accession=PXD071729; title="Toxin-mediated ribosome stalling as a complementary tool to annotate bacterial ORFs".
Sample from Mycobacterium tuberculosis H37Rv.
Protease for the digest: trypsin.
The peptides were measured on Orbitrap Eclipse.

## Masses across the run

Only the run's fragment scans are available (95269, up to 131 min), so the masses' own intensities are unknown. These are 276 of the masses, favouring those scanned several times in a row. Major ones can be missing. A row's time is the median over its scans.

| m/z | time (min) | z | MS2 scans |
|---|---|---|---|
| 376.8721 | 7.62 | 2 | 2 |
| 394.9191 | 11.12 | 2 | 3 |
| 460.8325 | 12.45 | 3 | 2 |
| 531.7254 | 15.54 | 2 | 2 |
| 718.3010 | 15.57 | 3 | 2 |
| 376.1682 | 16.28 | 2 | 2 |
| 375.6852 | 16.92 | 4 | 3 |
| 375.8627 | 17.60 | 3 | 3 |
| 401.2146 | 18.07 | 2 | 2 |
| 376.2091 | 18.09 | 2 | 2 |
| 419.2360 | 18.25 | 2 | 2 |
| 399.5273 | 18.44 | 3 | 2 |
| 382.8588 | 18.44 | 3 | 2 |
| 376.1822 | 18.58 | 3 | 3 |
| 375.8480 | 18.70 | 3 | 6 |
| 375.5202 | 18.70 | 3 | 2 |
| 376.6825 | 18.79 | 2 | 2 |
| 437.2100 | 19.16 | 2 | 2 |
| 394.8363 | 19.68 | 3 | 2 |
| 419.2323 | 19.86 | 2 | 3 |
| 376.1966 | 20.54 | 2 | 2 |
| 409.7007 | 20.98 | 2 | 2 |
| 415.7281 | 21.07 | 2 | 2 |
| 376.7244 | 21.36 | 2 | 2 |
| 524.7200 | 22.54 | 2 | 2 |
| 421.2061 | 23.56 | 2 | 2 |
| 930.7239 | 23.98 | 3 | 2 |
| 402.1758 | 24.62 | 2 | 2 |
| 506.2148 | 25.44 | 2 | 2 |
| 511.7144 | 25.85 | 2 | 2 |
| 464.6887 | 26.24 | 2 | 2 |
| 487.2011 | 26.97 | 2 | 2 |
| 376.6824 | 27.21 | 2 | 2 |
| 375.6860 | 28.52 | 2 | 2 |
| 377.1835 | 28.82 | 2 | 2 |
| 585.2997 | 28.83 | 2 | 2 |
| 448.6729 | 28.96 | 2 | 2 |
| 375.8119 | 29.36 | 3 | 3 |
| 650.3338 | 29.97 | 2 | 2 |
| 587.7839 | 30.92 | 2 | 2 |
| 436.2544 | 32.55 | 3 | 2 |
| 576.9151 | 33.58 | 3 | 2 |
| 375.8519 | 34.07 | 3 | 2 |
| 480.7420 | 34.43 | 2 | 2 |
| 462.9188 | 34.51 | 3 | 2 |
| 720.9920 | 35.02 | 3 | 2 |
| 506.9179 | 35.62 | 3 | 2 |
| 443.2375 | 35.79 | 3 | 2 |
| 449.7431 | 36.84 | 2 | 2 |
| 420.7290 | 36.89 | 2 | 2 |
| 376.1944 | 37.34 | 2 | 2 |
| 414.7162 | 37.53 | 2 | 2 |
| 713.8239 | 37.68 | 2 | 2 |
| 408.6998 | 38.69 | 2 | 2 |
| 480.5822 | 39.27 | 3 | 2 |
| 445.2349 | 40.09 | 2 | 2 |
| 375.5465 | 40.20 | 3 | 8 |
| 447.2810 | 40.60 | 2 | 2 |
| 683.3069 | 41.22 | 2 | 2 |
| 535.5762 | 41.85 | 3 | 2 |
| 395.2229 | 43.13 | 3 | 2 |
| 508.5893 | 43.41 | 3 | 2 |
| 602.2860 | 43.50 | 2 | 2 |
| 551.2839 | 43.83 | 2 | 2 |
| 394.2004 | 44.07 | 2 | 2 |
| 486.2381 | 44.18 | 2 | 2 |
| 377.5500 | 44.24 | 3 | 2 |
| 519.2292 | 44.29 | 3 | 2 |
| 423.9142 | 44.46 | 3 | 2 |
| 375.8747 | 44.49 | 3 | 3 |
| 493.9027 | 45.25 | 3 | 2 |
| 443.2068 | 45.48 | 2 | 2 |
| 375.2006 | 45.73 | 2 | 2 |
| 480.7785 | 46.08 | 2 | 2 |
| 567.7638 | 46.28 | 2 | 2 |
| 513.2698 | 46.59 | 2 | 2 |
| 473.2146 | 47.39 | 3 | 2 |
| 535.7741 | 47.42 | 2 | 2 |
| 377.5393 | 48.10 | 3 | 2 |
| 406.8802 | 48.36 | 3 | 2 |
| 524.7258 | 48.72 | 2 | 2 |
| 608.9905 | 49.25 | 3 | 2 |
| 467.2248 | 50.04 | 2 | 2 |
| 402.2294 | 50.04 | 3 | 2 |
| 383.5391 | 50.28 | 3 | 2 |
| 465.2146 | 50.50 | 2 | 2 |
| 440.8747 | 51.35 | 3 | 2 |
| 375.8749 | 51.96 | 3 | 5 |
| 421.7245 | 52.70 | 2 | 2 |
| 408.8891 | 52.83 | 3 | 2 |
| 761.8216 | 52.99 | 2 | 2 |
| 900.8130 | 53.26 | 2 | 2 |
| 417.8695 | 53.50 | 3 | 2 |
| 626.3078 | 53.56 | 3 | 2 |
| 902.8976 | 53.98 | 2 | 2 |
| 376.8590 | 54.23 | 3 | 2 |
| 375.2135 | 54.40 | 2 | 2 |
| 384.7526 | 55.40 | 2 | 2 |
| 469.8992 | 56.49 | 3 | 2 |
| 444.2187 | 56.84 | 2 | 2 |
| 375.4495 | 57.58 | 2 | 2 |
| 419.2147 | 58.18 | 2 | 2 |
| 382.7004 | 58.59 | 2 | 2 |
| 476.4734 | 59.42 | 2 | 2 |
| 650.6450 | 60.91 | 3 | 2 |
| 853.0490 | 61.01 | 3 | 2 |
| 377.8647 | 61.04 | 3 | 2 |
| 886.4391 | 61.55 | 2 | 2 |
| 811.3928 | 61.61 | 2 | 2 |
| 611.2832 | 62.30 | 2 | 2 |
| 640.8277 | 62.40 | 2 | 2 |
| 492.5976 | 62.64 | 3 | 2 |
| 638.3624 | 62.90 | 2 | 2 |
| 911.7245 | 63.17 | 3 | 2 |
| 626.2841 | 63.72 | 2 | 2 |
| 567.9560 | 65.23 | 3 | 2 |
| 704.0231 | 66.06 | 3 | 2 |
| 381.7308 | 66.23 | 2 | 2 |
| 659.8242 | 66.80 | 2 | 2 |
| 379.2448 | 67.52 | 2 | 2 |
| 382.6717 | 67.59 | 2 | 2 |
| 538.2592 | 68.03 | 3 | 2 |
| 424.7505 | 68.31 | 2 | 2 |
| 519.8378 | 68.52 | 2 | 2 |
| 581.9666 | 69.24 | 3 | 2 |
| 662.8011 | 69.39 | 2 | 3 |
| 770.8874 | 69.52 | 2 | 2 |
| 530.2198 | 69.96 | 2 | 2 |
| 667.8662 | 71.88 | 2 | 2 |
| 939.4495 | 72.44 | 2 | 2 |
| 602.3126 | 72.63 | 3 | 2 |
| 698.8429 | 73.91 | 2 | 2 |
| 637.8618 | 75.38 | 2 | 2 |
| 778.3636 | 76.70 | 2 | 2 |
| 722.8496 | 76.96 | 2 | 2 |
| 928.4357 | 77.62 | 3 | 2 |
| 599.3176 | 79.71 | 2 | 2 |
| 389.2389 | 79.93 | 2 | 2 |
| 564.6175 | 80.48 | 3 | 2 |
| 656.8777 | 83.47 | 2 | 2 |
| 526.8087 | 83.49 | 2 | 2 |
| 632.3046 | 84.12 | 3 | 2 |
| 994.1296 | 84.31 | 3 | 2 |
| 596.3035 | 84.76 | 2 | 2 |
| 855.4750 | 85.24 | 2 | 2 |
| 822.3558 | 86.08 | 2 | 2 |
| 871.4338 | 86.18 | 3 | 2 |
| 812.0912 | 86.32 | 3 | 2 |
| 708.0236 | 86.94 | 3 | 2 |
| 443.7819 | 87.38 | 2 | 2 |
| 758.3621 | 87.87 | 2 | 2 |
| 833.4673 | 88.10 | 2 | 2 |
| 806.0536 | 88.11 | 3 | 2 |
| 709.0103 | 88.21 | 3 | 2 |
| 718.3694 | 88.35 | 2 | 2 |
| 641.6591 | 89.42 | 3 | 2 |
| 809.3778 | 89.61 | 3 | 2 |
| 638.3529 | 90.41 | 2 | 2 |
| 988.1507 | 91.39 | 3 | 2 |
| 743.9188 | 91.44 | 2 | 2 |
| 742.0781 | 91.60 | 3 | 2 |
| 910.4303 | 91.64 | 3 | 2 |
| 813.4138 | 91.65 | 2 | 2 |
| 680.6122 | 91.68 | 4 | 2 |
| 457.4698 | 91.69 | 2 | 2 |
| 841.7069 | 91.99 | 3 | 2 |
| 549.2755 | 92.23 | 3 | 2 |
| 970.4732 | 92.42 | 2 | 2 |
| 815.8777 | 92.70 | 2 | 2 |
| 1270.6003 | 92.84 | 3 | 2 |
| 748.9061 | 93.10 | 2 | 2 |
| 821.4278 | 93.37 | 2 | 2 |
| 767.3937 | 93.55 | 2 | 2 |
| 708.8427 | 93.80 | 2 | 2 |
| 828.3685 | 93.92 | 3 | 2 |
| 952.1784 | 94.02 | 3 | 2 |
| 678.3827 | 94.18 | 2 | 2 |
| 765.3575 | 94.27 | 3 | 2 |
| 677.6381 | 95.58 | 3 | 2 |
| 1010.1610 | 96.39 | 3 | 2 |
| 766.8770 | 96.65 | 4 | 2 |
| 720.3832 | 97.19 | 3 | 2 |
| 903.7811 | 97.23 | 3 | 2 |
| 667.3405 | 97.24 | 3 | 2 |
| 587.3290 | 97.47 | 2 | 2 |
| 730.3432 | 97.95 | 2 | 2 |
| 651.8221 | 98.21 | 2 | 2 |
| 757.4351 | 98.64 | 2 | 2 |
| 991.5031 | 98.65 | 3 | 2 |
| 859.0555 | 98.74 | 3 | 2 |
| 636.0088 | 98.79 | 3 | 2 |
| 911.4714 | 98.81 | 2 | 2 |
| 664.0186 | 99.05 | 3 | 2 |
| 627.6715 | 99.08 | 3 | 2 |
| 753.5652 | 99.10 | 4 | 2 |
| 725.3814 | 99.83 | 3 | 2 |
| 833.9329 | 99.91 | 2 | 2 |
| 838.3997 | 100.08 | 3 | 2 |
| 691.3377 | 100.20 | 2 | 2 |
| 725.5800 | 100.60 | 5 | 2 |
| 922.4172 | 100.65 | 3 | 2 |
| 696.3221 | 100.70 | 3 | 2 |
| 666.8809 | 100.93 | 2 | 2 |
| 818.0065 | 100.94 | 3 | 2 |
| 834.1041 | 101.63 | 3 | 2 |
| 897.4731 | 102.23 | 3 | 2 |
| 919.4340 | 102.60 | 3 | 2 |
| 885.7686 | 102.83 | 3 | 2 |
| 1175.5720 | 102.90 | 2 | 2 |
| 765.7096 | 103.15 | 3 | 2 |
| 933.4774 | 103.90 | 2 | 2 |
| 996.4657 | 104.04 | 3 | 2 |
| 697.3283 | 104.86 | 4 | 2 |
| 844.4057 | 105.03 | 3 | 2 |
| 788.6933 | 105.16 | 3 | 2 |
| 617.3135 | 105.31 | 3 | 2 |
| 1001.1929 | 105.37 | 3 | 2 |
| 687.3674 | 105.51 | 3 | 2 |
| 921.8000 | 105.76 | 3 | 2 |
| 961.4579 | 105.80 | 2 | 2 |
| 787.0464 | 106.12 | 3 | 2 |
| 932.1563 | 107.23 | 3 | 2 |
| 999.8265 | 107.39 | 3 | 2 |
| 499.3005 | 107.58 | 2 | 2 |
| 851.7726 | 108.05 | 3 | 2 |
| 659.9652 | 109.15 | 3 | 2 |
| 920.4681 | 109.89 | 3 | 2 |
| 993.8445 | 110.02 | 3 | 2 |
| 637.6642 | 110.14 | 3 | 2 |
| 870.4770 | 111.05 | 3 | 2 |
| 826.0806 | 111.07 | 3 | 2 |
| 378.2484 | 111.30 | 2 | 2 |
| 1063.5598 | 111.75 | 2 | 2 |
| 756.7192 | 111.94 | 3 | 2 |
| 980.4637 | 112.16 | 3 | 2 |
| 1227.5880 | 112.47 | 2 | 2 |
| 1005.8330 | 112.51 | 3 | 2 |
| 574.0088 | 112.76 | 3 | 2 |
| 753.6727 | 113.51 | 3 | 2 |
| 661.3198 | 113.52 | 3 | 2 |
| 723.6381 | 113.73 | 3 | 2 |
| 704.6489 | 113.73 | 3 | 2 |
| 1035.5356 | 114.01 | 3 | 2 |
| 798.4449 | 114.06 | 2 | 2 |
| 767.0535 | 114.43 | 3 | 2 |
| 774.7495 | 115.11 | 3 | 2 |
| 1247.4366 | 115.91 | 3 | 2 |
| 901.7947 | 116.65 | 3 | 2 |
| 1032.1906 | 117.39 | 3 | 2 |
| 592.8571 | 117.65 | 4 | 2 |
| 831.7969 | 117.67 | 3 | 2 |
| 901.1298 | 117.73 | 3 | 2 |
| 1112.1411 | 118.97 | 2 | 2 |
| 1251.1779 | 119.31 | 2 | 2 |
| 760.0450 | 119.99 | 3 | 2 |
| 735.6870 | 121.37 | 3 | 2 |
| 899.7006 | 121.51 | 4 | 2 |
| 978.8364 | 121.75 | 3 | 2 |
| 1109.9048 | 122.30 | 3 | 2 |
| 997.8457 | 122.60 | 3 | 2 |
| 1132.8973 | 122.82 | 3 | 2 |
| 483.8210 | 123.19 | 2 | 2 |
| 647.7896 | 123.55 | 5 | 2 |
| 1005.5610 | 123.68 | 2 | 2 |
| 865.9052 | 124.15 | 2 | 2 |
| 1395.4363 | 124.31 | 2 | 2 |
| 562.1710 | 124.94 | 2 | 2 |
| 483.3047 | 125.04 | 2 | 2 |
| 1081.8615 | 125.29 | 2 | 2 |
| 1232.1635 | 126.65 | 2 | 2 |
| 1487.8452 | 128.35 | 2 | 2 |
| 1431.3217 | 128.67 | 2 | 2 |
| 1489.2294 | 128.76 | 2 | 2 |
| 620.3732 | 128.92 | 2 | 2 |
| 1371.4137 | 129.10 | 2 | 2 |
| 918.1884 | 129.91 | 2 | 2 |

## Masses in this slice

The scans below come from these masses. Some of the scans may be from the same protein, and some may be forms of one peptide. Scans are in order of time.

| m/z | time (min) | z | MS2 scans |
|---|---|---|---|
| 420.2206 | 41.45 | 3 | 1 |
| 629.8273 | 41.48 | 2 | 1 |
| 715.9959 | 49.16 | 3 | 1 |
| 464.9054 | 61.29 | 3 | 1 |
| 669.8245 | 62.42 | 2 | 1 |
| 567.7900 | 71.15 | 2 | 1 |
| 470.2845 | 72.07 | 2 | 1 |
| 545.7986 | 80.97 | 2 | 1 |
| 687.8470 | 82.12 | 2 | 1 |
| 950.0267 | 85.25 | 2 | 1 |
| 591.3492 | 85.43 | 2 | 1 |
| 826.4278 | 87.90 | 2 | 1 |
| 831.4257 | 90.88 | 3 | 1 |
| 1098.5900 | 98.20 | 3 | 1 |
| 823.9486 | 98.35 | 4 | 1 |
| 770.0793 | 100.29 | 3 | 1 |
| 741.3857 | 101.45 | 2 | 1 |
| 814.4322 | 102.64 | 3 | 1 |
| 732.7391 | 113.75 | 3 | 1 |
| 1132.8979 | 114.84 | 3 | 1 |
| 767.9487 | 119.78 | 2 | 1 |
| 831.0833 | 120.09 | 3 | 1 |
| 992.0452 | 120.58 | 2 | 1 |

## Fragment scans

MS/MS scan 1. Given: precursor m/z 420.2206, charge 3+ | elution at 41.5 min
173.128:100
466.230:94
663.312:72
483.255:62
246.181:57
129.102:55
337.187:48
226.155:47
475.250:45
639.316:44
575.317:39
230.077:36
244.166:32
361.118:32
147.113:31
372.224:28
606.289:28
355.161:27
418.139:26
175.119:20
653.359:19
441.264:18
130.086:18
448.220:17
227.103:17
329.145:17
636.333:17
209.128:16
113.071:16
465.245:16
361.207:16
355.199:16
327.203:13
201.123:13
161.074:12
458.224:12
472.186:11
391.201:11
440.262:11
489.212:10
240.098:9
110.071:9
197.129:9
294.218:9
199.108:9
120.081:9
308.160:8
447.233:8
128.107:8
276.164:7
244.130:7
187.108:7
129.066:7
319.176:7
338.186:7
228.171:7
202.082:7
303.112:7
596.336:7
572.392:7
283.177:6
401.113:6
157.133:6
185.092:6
Likeliest peptide: KPEQLGMNDVK (confidence 0.99)
Source protein: Chaperone MoxR1 (moxR1, Q79FN7)
Annotated peaks:
129.10 → y1-H2O
130.09 → y1-NH3
147.11 → y1
199.11 → PE-CO internal
202.08 → ND-CO internal
209.13 → b2-NH3
226.16 → b2
227.10 → PE internal
228.17 → y2-H2O
230.08 → ND internal
246.18 → y2
303.11 → GMN internal
327.20 → a3
329.15 → NDV internal
337.19 → b3-H2O
355.16 → PEQ internal
355.20 → b3
361.12 → MND internal
361.21 → y3
418.14 → GMND internal
458.22 → y4-NH3
465.25 → b4-H2O
466.23 → b4-NH3
475.25 → y4
483.26 → b4
596.34 → b5
606.29 → y5
636.33 → b6-NH3
653.36 → b6
663.31 → y6

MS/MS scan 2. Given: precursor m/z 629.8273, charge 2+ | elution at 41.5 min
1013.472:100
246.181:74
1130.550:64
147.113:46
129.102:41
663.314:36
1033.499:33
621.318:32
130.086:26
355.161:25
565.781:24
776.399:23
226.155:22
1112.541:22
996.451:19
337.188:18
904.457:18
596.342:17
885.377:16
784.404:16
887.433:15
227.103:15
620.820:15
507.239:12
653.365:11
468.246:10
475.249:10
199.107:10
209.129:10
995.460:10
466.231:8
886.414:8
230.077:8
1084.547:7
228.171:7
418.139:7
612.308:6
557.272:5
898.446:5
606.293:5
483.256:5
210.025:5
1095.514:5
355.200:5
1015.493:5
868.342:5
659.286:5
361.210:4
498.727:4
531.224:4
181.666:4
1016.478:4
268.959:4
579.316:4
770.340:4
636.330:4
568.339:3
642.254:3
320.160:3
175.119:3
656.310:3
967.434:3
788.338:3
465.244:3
The same neutral mass as scan 1, at another charge and at about the same time. The peaks in common include that scan's b5, b6, y1, y2, y3, y4, y5 and y6.
Likeliest peptide: KPEQLGMNDVK (confidence 0.99)
Source protein: Chaperone MoxR1 (moxR1, Q79FN7)
Annotated peaks:
129.10 → y1-H2O
130.09 → y1-NH3
147.11 → y1
199.11 → PE-CO internal
209.13 → b2-NH3
226.16 → b2
227.10 → PE internal
228.17 → y2-H2O
230.08 → ND internal
246.18 → y2
337.19 → b3-H2O
355.16 → PEQ internal
355.20 → b3
361.21 → y3
418.14 → GMND internal
465.24 → b4-H2O
466.23 → b4-NH3
468.25 → PEQL internal
475.25 → y4
483.26 → b4
498.73 → b9-NH3²⁺
507.24 → b9²⁺
557.27 → y10-NH3²⁺
565.78 → y10²⁺
579.32 → b5-NH3
596.34 → b5
606.29 → y5
620.82 → precursor-H2O²⁺
621.32 → precursor-NH3²⁺
636.33 → b6-NH3
653.37 → b6
656.31 → PEQLGM internal
663.31 → y6
776.40 → y7
784.40 → b7
887.43 → y8-NH3
898.45 → b8
904.46 → y8
995.46 → b9-H2O
996.45 → b9-NH3
1013.47 → b9
1015.49 → y9-H2O
1016.48 → y9-NH3
1033.50 → y9
1084.55 → a10
1095.51 → b10-NH3
1112.54 → b10
1130.55 → y10

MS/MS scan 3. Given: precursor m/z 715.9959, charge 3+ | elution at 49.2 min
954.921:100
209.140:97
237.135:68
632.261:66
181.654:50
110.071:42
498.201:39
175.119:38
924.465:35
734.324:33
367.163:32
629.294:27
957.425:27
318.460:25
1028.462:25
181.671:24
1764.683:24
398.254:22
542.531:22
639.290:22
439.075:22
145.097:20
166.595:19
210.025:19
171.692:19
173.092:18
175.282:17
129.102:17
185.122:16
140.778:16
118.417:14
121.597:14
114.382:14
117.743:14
Likeliest peptide: no confident match

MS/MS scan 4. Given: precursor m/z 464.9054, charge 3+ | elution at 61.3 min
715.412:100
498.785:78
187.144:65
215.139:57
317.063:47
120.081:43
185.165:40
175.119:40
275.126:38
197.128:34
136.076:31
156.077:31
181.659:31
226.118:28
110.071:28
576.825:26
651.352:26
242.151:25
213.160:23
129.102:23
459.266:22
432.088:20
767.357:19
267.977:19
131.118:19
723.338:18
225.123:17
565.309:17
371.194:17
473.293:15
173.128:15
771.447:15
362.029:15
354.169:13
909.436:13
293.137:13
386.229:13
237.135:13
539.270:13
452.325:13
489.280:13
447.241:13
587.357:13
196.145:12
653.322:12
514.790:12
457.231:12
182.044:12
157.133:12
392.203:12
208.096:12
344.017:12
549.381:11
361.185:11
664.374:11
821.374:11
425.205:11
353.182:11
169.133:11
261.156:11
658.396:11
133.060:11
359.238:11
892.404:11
Likeliest peptide: LQEIAANNFVHH (confidence 0.99)
Source protein: Chaperone MoxR1 (moxR1, Q79FN7)
Annotated peaks:
110.07 → immonium H
120.08 → immonium F
156.08 → y1
225.12 → b2-NH3
242.15 → b2
275.13 → y2-H2O
293.14 → y2
353.18 → b3-H2O
354.17 → b3-NH3
361.19 → NFV internal
371.19 → b3
392.20 → y3
539.27 → y4
653.32 → y5
767.36 → y6
821.37 → y7-NH3
892.40 → y8-NH3
909.44 → y8

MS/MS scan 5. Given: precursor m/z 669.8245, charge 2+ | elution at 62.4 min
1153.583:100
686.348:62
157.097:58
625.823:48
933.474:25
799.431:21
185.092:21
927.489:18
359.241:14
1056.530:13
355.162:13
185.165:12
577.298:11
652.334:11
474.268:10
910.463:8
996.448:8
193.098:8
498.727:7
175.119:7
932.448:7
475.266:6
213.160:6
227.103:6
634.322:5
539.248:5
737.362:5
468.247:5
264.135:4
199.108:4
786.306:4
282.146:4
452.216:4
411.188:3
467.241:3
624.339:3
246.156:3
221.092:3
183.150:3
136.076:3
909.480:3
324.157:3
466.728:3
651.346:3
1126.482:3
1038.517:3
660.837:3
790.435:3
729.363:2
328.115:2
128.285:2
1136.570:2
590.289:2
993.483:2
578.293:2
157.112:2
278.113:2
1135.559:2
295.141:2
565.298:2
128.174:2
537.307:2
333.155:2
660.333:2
Likeliest peptide: GYGQPVFDGSGVR (confidence 0.90)
Source protein: Putative antitoxin VapB45 (vapB45, O53464)
Annotated peaks:
136.08 → immonium Y
175.12 → y1
193.10 → a2
221.09 → b2
278.11 → b3
467.24 → y9²⁺
475.27 → y5
590.29 → y6
737.36 → y7
933.47 → y9
Likely interfering peptide: SPPEQLPDDIAR/2 at m/z 669.34, with b2 185.09, y2 246.16, b3 282.15, y3 359.24, b4 411.19, y4 474.27, b5 539.25, b6 652.33, y6 686.35, y7 799.43, y8 927.49, y9 1056.53, y10 1153.58

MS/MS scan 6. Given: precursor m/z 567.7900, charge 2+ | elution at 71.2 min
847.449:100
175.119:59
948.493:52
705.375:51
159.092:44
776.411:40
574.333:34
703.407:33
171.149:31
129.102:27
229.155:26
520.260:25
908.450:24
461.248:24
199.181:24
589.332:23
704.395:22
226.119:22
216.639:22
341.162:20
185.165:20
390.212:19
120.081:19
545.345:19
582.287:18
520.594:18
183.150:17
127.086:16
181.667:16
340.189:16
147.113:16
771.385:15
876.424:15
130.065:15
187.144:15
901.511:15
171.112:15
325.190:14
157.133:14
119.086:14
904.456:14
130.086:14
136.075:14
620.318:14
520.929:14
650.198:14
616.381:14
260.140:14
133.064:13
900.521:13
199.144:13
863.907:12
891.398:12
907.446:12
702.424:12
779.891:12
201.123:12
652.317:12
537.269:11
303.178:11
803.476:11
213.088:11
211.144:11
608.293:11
Likeliest peptide: WTAAMLASGAR (confidence 0.99)
Source protein: Thymidine phosphorylase (deoA, P9WFS1)
Annotated peaks:
159.09 → immonium W
175.12 → y1
260.14 → a2
303.18 → y3
341.16 → b3-H2O
390.21 → y4
461.25 → y5
574.33 → y6
705.38 → y7
776.41 → y8
847.45 → y9
948.49 → y10

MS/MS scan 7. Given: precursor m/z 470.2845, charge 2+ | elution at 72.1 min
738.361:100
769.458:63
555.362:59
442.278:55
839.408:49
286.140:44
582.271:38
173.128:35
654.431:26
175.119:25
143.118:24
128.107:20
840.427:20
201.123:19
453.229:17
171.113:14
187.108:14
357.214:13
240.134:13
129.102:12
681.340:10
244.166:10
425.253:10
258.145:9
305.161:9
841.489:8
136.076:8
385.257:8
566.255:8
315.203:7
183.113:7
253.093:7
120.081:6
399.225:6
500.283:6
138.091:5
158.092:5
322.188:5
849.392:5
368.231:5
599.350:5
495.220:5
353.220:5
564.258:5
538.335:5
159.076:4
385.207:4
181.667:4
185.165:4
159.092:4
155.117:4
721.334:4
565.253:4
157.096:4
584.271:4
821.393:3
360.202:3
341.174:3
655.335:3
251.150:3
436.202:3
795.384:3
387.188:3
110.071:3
Likeliest peptide: VADVLGPLR (confidence 0.99)
Source protein: Putative antitoxin VapB45 (vapB45, O53464)
Annotated peaks:
143.12 → a2
158.09 → y1-NH3
171.11 → b2
175.12 → y1
258.15 → a3
286.14 → b3
357.21 → a4
368.23 → y3-NH3
385.21 → b4
385.26 → y3
399.23 → ADVL internal
425.25 → y4-NH3
442.28 → y4
538.34 → y5-NH3
555.36 → y5
654.43 → y6
769.46 → y7

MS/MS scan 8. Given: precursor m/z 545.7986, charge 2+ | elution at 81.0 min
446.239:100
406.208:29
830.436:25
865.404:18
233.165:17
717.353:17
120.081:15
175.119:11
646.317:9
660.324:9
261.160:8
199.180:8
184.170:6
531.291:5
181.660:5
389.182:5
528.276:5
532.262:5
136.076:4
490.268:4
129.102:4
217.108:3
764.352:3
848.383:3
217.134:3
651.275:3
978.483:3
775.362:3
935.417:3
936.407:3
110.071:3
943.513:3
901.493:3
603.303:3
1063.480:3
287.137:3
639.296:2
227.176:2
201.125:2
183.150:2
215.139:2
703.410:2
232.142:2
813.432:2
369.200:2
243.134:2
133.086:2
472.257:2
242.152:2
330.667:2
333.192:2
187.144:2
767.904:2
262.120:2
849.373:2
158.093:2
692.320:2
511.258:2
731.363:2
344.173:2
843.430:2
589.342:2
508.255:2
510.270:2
Likeliest peptide: FLLADEINR (confidence 0.99)
Source protein: Chaperone MoxR1 (moxR1, Q79FN7)
Annotated peaks:
120.08 → immonium F
158.09 → y1-NH3
175.12 → y1
233.17 → a2
261.16 → b2
531.29 → y4
646.32 → y5
717.35 → y6
830.44 → y7
943.51 → y8

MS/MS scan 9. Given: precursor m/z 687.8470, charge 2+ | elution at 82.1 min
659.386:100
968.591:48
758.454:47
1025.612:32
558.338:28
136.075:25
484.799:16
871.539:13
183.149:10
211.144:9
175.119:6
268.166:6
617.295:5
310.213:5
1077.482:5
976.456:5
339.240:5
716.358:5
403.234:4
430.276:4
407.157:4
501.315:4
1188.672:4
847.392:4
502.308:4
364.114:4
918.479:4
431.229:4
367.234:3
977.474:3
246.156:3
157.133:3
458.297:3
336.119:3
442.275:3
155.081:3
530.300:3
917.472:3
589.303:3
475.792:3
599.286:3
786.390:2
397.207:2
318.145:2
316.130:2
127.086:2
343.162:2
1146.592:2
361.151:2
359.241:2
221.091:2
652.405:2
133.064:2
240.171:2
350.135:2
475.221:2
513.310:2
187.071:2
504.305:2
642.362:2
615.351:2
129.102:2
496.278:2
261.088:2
Likeliest peptide: ALLTEMNC[Carbamidomethyl]PLGR (confidence 0.90)
Source protein: Thymidine phosphorylase (deoA, P9WFS1)
Annotated peaks:
157.13 → a2
175.12 → y1
442.28 → y4
716.36 → y6
847.39 → y7
1077.48 → y9
Likely interfering peptide: ADYGPLVTGAALAR/2 at m/z 687.87, with b2 187.07, y2 246.16, b3 350.14, y3 359.24, b4 407.16, y4 430.28, y5 501.32, y6 558.34, b6 617.30, y7 659.39, y8 758.45, y9 871.54, y10 968.59, y11 1025.61, y12 1188.67

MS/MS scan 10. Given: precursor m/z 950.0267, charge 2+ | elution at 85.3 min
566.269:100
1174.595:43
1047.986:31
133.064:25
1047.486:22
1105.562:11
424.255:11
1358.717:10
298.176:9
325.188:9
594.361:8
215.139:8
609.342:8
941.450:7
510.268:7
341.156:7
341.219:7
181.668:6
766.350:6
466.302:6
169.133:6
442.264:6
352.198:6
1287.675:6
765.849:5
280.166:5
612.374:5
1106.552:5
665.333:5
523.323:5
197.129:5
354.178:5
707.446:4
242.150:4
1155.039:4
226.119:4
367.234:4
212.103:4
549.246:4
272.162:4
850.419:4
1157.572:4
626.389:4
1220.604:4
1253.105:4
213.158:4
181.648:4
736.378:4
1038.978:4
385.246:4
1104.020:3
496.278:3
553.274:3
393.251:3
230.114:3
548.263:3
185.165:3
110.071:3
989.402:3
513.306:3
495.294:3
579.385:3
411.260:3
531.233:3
Likeliest peptide: VLQTVALPQVNAVPQQGH (confidence 0.99)
Source protein: Chaperone MoxR1 (moxR1, Q79FN7)
Annotated peaks:
110.07 → immonium H
169.13 → VP-CO internal
185.17 → a2
197.13 → VP internal
212.10 → QT-H2O internal
213.16 → b2
226.12 → PQ internal
230.11 → QT internal
242.15 → LQ internal
272.16 → TVA internal
325.19 → PQV internal
341.16 → y3
341.22 → b3
354.18 → PQQ internal
385.25 → TVAL internal
424.26 → b4-H2O
442.26 → b4
510.27 → PQVNA internal
523.32 → b5-H2O
549.25 → y5-NH3
566.27 → y5
594.36 → b6-H2O
612.37 → b6
665.33 → y6
707.45 → b7-H2O
736.38 → y7
850.42 → y8
1157.57 → y11-NH3
1174.60 → y11
1287.68 → y12
1358.72 → y13

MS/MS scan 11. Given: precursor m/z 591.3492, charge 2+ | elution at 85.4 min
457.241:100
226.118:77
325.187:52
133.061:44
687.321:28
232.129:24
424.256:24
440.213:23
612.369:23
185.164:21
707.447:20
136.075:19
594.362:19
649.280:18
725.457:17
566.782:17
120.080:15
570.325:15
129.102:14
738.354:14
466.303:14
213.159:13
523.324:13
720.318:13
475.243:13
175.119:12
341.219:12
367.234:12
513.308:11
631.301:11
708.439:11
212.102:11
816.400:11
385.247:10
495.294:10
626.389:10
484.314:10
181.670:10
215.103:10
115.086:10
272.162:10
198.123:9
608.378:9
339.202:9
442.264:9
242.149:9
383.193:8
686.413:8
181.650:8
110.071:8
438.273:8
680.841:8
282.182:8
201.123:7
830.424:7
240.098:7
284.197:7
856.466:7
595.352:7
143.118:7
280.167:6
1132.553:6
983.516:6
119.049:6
Compared with scan 10, this peptide measures about 717.36 Da lighter. Shared peaks include that scan's b2, b3, b4 and b6. Shifted by that mass: scan 10's y8 to 133.06 (y1 here), y11 to 457.24 (y4 here), y12 to 570.33 (y5 here).
Likeliest peptide: VLQTVALPQVN (confidence 0.99)
Source protein: Chaperone MoxR1 (moxR1, Q79FN7)
Annotated peaks:
133.06 → y1
185.16 → a2
198.12 → PQ-CO internal
201.12 → TV internal
213.16 → b2
215.10 → y2-NH3
226.12 → PQ internal
232.13 → y2
242.15 → LQ internal
272.16 → TVA internal
282.18 → ALP internal
284.20 → VAL internal
325.19 → PQV internal
339.20 → LPQ internal
341.22 → b3
385.25 → TVAL internal
424.26 → b4-H2O
438.27 → LPQV internal
440.21 → y4-NH3
442.26 → b4
457.24 → y4
523.32 → b5-H2O
570.33 → y5
594.36 → b6-H2O
612.37 → b6
707.45 → b7-H2O
725.46 → b7

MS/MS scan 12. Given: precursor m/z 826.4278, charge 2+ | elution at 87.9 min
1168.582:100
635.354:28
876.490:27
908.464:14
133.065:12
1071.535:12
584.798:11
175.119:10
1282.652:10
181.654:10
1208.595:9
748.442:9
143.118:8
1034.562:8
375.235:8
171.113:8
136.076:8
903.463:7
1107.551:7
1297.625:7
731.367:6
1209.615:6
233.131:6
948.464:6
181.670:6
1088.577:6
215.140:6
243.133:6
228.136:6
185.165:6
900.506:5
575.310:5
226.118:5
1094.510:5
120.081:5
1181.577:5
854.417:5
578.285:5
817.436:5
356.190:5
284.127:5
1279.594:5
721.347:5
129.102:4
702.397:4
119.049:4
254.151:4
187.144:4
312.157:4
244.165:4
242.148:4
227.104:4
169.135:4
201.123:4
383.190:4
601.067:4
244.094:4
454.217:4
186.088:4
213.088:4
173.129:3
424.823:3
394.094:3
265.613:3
Likeliest peptide: LESITGFTANLSNQR via the M+1 peak (confidence 0.90)
Source protein: Thymidine phosphorylase (deoA, P9WFS1)
Annotated peaks:
120.08 → immonium F
175.12 → y1
215.14 → a2
243.13 → b2
312.16 → b3-H2O
903.46 → y8
1107.55 → y10
1208.60 → y11

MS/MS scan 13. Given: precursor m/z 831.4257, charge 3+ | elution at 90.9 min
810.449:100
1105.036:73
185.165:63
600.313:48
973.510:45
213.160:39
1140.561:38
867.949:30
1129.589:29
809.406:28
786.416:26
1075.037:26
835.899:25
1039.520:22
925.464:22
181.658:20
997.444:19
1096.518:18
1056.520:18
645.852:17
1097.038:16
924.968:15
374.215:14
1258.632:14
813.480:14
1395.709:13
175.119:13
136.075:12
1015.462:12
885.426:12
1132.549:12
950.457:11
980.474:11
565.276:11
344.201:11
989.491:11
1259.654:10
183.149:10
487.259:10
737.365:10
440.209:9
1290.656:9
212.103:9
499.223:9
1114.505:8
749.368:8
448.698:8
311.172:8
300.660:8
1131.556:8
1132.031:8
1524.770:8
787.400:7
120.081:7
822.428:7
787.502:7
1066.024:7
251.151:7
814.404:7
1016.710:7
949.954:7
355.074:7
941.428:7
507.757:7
Likeliest peptide: LVMATQNPIEHEGVYPLPEAQR (confidence 0.99)
Source protein: Chaperone MoxR1 (moxR1, Q79FN7)
Annotated peaks:
136.08 → immonium Y
175.12 → y1
185.17 → a2
212.10 → NP internal
213.16 → b2
300.66 → y5²⁺
344.20 → b3
374.22 → y3
487.26 → y8²⁺
600.31 → y5
810.45 → y7
867.95 → y15²⁺
924.97 → y16²⁺
925.46 → y16²⁺ iso1
973.51 → y8
980.47 → y17-NH3²⁺
1039.52 → y18²⁺
1066.02 → y19-H2O²⁺
1075.04 → y19²⁺
1129.59 → y10
1131.56 → y20-H2O²⁺
1140.56 → y20²⁺
1258.63 → y11
1395.71 → y12

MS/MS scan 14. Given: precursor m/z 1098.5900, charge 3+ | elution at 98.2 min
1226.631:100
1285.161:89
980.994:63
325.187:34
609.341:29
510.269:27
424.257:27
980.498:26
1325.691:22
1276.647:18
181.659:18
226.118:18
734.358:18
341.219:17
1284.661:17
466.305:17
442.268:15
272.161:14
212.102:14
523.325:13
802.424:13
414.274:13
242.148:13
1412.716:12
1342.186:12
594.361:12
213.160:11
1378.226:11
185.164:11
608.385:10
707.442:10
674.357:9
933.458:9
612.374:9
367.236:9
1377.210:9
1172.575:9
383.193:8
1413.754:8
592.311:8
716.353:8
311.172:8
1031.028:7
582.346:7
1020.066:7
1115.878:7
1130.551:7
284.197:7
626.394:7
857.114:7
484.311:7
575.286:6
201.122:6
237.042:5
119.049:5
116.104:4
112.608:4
Likeliest peptide: VLQTVALPQVN[Deamidated]AVPQQGHSVPPVMQAAAAASGR (confidence 0.30); or VLQTVALPQVNAVPQQGHSVPPVMQAAAAASGR via the M+1 peak (confidence 0.20); or VLQTVALPQVNAVPQQ[Deamidated]GHSVPPVMQAAAAASGR (confidence 0.20); or VLQTVALPQVNAVPQ[Deamidated]QGHSVPPVMQAAAAASGR (confidence 0.15)
Source protein: Chaperone MoxR1 (moxR1, Q79FN7)
Annotated peaks (top candidate):
185.16 → a2
201.12 → TV internal
213.16 → b2
226.12 → PQ internal
242.15 → LQ internal
272.16 → TVA internal
284.20 → VAL internal
325.19 → PQV internal
341.22 → b3
383.19 → N[Deamidated]AVP internal
414.27 → a4
424.26 → b4-H2O
442.27 → b4
523.33 → b5-H2O
594.36 → b6-H2O
612.37 → b6
674.36 → y8
707.44 → b7-H2O
802.42 → y9
933.46 → y10
980.50 → y20²⁺
1172.58 → y24²⁺
1226.63 → y13
1276.65 → y26-NH3²⁺
1285.16 → y26²⁺
1325.69 → y14
1377.21 → y28²⁺
1412.72 → y15

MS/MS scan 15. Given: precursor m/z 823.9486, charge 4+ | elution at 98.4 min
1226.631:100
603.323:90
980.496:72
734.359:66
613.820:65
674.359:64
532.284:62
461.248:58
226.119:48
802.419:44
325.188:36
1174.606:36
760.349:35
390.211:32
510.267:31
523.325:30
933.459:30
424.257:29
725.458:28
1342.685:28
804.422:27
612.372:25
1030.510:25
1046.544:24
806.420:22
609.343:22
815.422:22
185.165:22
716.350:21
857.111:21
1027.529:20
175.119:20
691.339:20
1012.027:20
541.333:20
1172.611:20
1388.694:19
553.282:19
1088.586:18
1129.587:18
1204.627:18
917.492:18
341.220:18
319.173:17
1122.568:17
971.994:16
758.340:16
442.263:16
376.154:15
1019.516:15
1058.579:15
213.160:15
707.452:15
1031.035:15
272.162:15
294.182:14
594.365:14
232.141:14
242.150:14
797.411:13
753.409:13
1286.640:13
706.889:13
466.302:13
Compared with scan 10, the neutral mass is about 1393.73 Da heavier. Shared peaks include that scan's b2, b3, b4 and b6.
Likeliest peptide: VLQTVALPQVNAVPQQGHSVPPVMQAAAAASGR (confidence 0.99)
Source protein: Chaperone MoxR1 (moxR1, Q79FN7)
Annotated peaks:
175.12 → y1
185.17 → a2
213.16 → b2
226.12 → PQ internal
232.14 → y2
242.15 → LQ internal
272.16 → TVA internal
294.18 → VPP internal
319.17 → y3
325.19 → PQV internal
341.22 → b3
390.21 → y4
424.26 → b4-H2O
442.26 → b4
461.25 → y5
510.27 → PQVNA internal
523.33 → b5-H2O
532.28 → y6
541.33 → b5
553.28 → PPVMQ internal
594.37 → b6-H2O
603.32 → y7
612.37 → b6
613.82 → y13²⁺
674.36 → y8
707.45 → b7-H2O
725.46 → b7
802.42 → y9
933.46 → y10
980.50 → y20²⁺
1122.57 → y23²⁺
1129.59 → y12
1226.63 → y13
Likely interfering peptide: LM[Oxidation]DVQELLSDSGIGR/2 at m/z 824.91, with b3 376.15, y7 691.34, y8 804.42, y10 1046.54, y11 1174.61

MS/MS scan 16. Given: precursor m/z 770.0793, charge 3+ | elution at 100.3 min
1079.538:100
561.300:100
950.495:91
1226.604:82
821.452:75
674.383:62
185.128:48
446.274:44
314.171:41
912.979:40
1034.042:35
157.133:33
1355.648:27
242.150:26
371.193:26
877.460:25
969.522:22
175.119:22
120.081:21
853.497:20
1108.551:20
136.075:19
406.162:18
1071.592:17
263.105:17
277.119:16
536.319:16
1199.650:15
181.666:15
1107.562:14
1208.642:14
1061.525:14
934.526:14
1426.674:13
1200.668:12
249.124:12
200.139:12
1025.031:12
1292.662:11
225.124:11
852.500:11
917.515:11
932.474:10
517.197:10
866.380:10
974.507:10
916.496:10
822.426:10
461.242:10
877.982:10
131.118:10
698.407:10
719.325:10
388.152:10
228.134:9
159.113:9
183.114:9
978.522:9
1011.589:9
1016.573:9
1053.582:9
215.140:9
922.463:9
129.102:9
Compared with scan 4, the neutral mass is about 915.52 Da heavier. The peaks in common include scan 4's b2 and b3. Shifted by that mass: that scan's y1 to 1071.59 (y9 here).
Likeliest peptide: LQEIAANNFVHHALVDYVVR (confidence 0.85)
Source protein: Chaperone MoxR1 (moxR1, Q79FN7)
Annotated peaks:
120.08 → immonium F
136.08 → immonium Y
175.12 → y1
225.12 → b2-NH3
242.15 → b2
314.17 → EIA internal
371.19 → b3
536.32 → y4
877.46 → y15²⁺
912.98 → y16²⁺
917.52 → y8-NH3
969.52 → y17²⁺
1025.03 → y18-H2O²⁺
1034.04 → y18²⁺
1053.58 → y9-H2O
1071.59 → y9

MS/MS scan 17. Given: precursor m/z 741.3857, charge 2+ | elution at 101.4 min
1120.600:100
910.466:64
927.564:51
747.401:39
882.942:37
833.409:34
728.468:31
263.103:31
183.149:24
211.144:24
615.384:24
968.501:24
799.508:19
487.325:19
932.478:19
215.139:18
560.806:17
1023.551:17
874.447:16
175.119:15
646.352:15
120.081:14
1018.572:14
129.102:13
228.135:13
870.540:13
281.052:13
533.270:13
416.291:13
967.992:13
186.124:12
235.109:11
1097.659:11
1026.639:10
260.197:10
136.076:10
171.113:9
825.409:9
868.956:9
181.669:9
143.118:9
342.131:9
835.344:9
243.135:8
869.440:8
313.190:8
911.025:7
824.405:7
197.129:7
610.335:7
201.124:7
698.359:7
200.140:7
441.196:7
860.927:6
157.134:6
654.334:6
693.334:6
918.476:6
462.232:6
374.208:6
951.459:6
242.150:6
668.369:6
Likeliest peptide: FDVPLYTLAEASR (confidence 0.99)
Source protein: Putative antitoxin VapB45 (vapB45, O53464)
Annotated peaks:
120.08 → immonium F
136.08 → immonium Y
175.12 → y1
235.11 → a2
263.10 → b2
374.21 → y7²⁺
462.23 → y4
533.27 → y5
560.81 → y10²⁺
610.34 → y11²⁺
646.35 → y6
747.40 → y7
910.47 → y8
1023.55 → y9
1120.60 → y10

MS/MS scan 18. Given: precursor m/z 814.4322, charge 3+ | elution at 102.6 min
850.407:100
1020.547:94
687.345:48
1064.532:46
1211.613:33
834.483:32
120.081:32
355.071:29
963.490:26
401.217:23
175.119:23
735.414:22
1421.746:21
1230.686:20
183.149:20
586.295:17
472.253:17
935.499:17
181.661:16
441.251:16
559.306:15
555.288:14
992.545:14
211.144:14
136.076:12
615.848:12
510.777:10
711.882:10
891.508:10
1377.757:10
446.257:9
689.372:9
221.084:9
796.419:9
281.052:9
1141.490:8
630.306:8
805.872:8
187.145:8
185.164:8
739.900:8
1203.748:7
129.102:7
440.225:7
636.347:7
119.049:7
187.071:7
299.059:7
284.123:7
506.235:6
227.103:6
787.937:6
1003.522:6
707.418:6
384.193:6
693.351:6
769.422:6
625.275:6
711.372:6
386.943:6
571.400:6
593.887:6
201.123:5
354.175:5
Likeliest peptide: RPGEPVVVGEPLFTLYTNAPER (confidence 0.99)
Source protein: Thymidine phosphorylase (deoA, P9WFS1)
Annotated peaks:
120.08 → immonium F
136.08 → immonium Y
175.12 → y1
183.15 → PL-CO internal
187.07 → GE internal
211.14 → PL internal
227.10 → EP internal
284.12 → PGE internal
384.19 → y3-NH3
401.22 → y3
440.23 → b4
446.26 → b9²⁺
472.25 → y4
510.78 → b10²⁺
559.31 → b11²⁺
586.30 → y5
615.85 → b12²⁺
636.35 → b6
687.35 → y6
689.37 → b13²⁺
707.42 → a7
711.37 → y12²⁺
735.41 → b7
739.90 → b14²⁺
787.94 → b15-NH3²⁺
834.48 → b8
850.41 → y7
891.51 → b9
963.49 → y8
992.55 → y18-H2O²⁺
1003.52 → b10-NH3
1020.55 → b10
1064.53 → y9
1211.61 → y10
1230.69 → b12
1377.76 → b13
1421.75 → y12

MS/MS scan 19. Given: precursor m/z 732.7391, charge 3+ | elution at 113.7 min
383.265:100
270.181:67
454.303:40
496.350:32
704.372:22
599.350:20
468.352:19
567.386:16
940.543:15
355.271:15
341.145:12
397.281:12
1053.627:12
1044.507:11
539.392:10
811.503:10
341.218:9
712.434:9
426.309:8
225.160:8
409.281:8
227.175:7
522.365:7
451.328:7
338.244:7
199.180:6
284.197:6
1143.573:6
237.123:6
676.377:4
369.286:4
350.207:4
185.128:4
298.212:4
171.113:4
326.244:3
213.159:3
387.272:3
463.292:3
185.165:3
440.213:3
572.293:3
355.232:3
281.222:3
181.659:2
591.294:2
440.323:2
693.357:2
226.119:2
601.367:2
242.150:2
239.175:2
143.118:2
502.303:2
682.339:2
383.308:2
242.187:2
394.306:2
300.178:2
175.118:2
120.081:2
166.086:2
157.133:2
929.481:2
Likeliest peptide: GRDYVIPQDVIEVIPDVLR (confidence 0.99)
Source protein: Chaperone MoxR1 (moxR1, Q79FN7)
Annotated peaks:
175.12 → y1
300.18 → y5²⁺
341.15 → PQD internal
387.27 → y3
440.21 → PQDV internal
502.30 → y4
572.29 → b10²⁺
591.29 → b5
599.35 → y5
676.38 → a6
682.34 → PQDVIE internal
693.36 → b12²⁺
704.37 → b6
712.43 → y6
811.50 → y7
929.48 → b8
940.54 → y8
1044.51 → b9
1053.63 → y9
1143.57 → b10

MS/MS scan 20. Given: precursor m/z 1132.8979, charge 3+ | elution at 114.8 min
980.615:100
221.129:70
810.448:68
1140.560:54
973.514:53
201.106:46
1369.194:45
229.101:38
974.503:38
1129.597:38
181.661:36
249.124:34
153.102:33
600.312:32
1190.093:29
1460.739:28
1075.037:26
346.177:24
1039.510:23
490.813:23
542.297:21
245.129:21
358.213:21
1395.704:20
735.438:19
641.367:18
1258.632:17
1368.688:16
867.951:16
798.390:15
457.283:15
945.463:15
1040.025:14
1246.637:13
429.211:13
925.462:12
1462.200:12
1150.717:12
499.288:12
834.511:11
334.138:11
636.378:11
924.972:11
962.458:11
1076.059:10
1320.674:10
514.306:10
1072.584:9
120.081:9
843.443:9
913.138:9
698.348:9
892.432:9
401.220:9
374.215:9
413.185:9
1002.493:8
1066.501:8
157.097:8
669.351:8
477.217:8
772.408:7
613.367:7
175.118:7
Compared with scan 13, the neutral mass is about 904.42 Da heavier. Recurring here: scan 13's y10, y11, y12, y15²⁺, y16²⁺, y18²⁺, y19²⁺ and y20²⁺.
Likeliest peptide: TFPMPSPFLVMATQNPIEHEGVYPLPEAQR (confidence 0.99)
Source protein: Chaperone MoxR1 (moxR1, Q79FN7)
Annotated peaks:
120.08 → immonium F
157.10 → GV internal
175.12 → y1
201.11 → PM-CO internal
221.13 → a2
229.10 → PM internal
245.13 → FP internal
249.12 → b2
346.18 → b3
358.21 → PFL internal
374.22 → y3
413.19 → PMPS internal
429.21 → PSPF internal
457.28 → PFLV internal
477.22 → b4
542.30 → PSPFL internal
600.31 → y5
641.37 → PSPFLV internal
698.35 → y12²⁺
810.45 → y7
867.95 → y15²⁺
924.97 → y16²⁺
973.51 → y8
1039.51 → y18²⁺
1072.58 → y9
1075.04 → y19²⁺
1129.60 → y10
1140.56 → y20²⁺
1190.09 → y21²⁺
1246.64 → y22²⁺
1258.63 → y11
1368.69 → y24²⁺
1369.19 → y24²⁺ iso1
1395.70 → y12
1460.74 → y26²⁺

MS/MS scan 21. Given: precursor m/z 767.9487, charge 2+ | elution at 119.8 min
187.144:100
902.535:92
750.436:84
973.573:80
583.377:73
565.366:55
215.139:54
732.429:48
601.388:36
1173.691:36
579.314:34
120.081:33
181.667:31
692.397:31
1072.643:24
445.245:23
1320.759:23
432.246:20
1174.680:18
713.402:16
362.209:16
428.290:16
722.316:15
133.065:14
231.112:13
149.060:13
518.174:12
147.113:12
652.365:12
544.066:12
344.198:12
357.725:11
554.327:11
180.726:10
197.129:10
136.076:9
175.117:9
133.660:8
Likeliest peptide: TLFTVAPILFGLDK (confidence 0.99)
Source protein: Probable transmembrane protein (Rv2617c, I6XER9)
Annotated peaks:
120.08 → immonium F
147.11 → y1
187.14 → a2
197.13 → b2-H2O
215.14 → b2
344.20 → b3-H2O
362.21 → b3
432.25 → y4
445.25 → b4-H2O
579.31 → y5
652.37 → y12-NH3²⁺
692.40 → y6
902.54 → y8
973.57 → y9
1072.64 → y10
1173.69 → y11
1320.76 → y12

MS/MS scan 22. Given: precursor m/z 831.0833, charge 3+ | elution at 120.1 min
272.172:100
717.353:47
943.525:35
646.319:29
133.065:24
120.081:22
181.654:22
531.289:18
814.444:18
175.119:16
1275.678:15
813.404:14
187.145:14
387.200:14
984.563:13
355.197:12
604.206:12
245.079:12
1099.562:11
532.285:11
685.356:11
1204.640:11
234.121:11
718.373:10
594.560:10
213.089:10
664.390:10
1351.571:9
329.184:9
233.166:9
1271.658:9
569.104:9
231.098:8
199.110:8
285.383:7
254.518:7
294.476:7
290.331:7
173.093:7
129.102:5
Relative to scan 8, this peptide measures about 1400.65 Da heavier. Shared peaks include scan 8's y1, y4, y5, y6 and y8.
Likeliest peptide: EEFDTELGPVVANFLLADEINR (confidence 0.90)
Source protein: Chaperone MoxR1 (moxR1, Q79FN7)
Annotated peaks:
120.08 → immonium F
175.12 → y1
231.10 → a2
531.29 → y4
646.32 → y5
717.35 → y6
813.40 → y7-NH3
814.44 → y15²⁺
943.53 → y8
1204.64 → y10
1275.68 → y11

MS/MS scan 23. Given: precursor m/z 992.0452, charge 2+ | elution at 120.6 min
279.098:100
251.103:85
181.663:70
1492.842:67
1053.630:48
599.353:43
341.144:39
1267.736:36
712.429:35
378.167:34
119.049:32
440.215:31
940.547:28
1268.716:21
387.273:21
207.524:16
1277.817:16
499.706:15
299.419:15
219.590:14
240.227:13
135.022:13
Compared with scan 19, the neutral mass is about 213.12 Da lighter. Shared peaks include scan 19's y3, y5, y8 and y9. Shifted by that mass: that scan's b5 to 378.17 (b3 here).
Likeliest peptide: DYVIPQDVIEVIPDVLR (confidence 0.99)
Source protein: Chaperone MoxR1 (moxR1, Q79FN7)
Annotated peaks:
251.10 → a2
279.10 → b2
341.14 → PQD internal
378.17 → b3
387.27 → y3
440.22 → PQDV internal
599.35 → y5
940.55 → y8
1053.63 → y9
1267.74 → y11
1492.84 → y13

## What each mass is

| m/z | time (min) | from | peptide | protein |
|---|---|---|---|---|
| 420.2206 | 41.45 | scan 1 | KPEQLGMNDVK | moxR1 |
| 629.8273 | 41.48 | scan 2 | KPEQLGMNDVK | moxR1 |
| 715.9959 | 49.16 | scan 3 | no label | - |
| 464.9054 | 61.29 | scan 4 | LQEIAANNFVHH | moxR1 |
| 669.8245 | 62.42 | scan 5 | GYGQPVFDGSGVR | vapB45 |
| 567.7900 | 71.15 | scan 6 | WTAAMLASGAR | deoA |
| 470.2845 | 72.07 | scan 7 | VADVLGPLR | vapB45 |
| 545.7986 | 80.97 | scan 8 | FLLADEINR | moxR1 |
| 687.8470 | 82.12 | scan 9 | ALLTEMNC[Carbamidomethyl]PLGR | deoA |
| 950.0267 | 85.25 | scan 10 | VLQTVALPQVNAVPQQGH | moxR1 |
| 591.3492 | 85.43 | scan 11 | VLQTVALPQVN | moxR1 |
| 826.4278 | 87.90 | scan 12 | LESITGFTANLSNQR via the M+1 peak | deoA |
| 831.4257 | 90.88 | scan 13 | LVMATQNPIEHEGVYPLPEAQR | moxR1 |
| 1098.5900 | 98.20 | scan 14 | VLQTVALPQVN[Deamidated]AVPQQGHSVPPVMQAAAAASGR (modification uncertain) | moxR1 |
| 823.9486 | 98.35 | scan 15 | VLQTVALPQVNAVPQQGHSVPPVMQAAAAASGR | moxR1 |
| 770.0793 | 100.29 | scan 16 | LQEIAANNFVHHALVDYVVR | moxR1 |
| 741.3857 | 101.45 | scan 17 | FDVPLYTLAEASR | vapB45 |
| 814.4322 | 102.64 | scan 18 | RPGEPVVVGEPLFTLYTNAPER | deoA |
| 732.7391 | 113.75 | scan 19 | GRDYVIPQDVIEVIPDVLR | moxR1 |
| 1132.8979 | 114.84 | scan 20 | TFPMPSPFLVMATQNPIEHEGVYPLPEAQR | moxR1 |
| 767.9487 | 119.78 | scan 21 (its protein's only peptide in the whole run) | TLFTVAPILFGLDK | Probable transmembrane protein (I6XER9) (rests on one peptide) |
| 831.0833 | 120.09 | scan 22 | EEFDTELGPVVANFLLADEINR | moxR1 |
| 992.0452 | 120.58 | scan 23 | DYVIPQDVIEVIPDVLR | moxR1 |

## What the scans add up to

- Scans 1, 2, 4, 8, 10, 11, 13, 14, 15, 16, 19, 20, 22 and 23: 12 peptides of Chaperone MoxR1 (moxR1, Q79FN7). These scans cover residues 124-145, 169-198, 241-260, 267-277, 304-322 and 345-377 of its 377 residues.
- Scans 5, 7 and 17: 3 peptides of Putative antitoxin VapB45 (vapB45, O53464). These scans cover residues 11-23 and 190-211 of its 239 residues.
- Scans 6, 9, 12 and 18: 4 peptides of Thymidine phosphorylase (deoA, P9WFS1). These scans cover residues 63-73, 129-143, 238-249 and 376-397 of its 427 residues.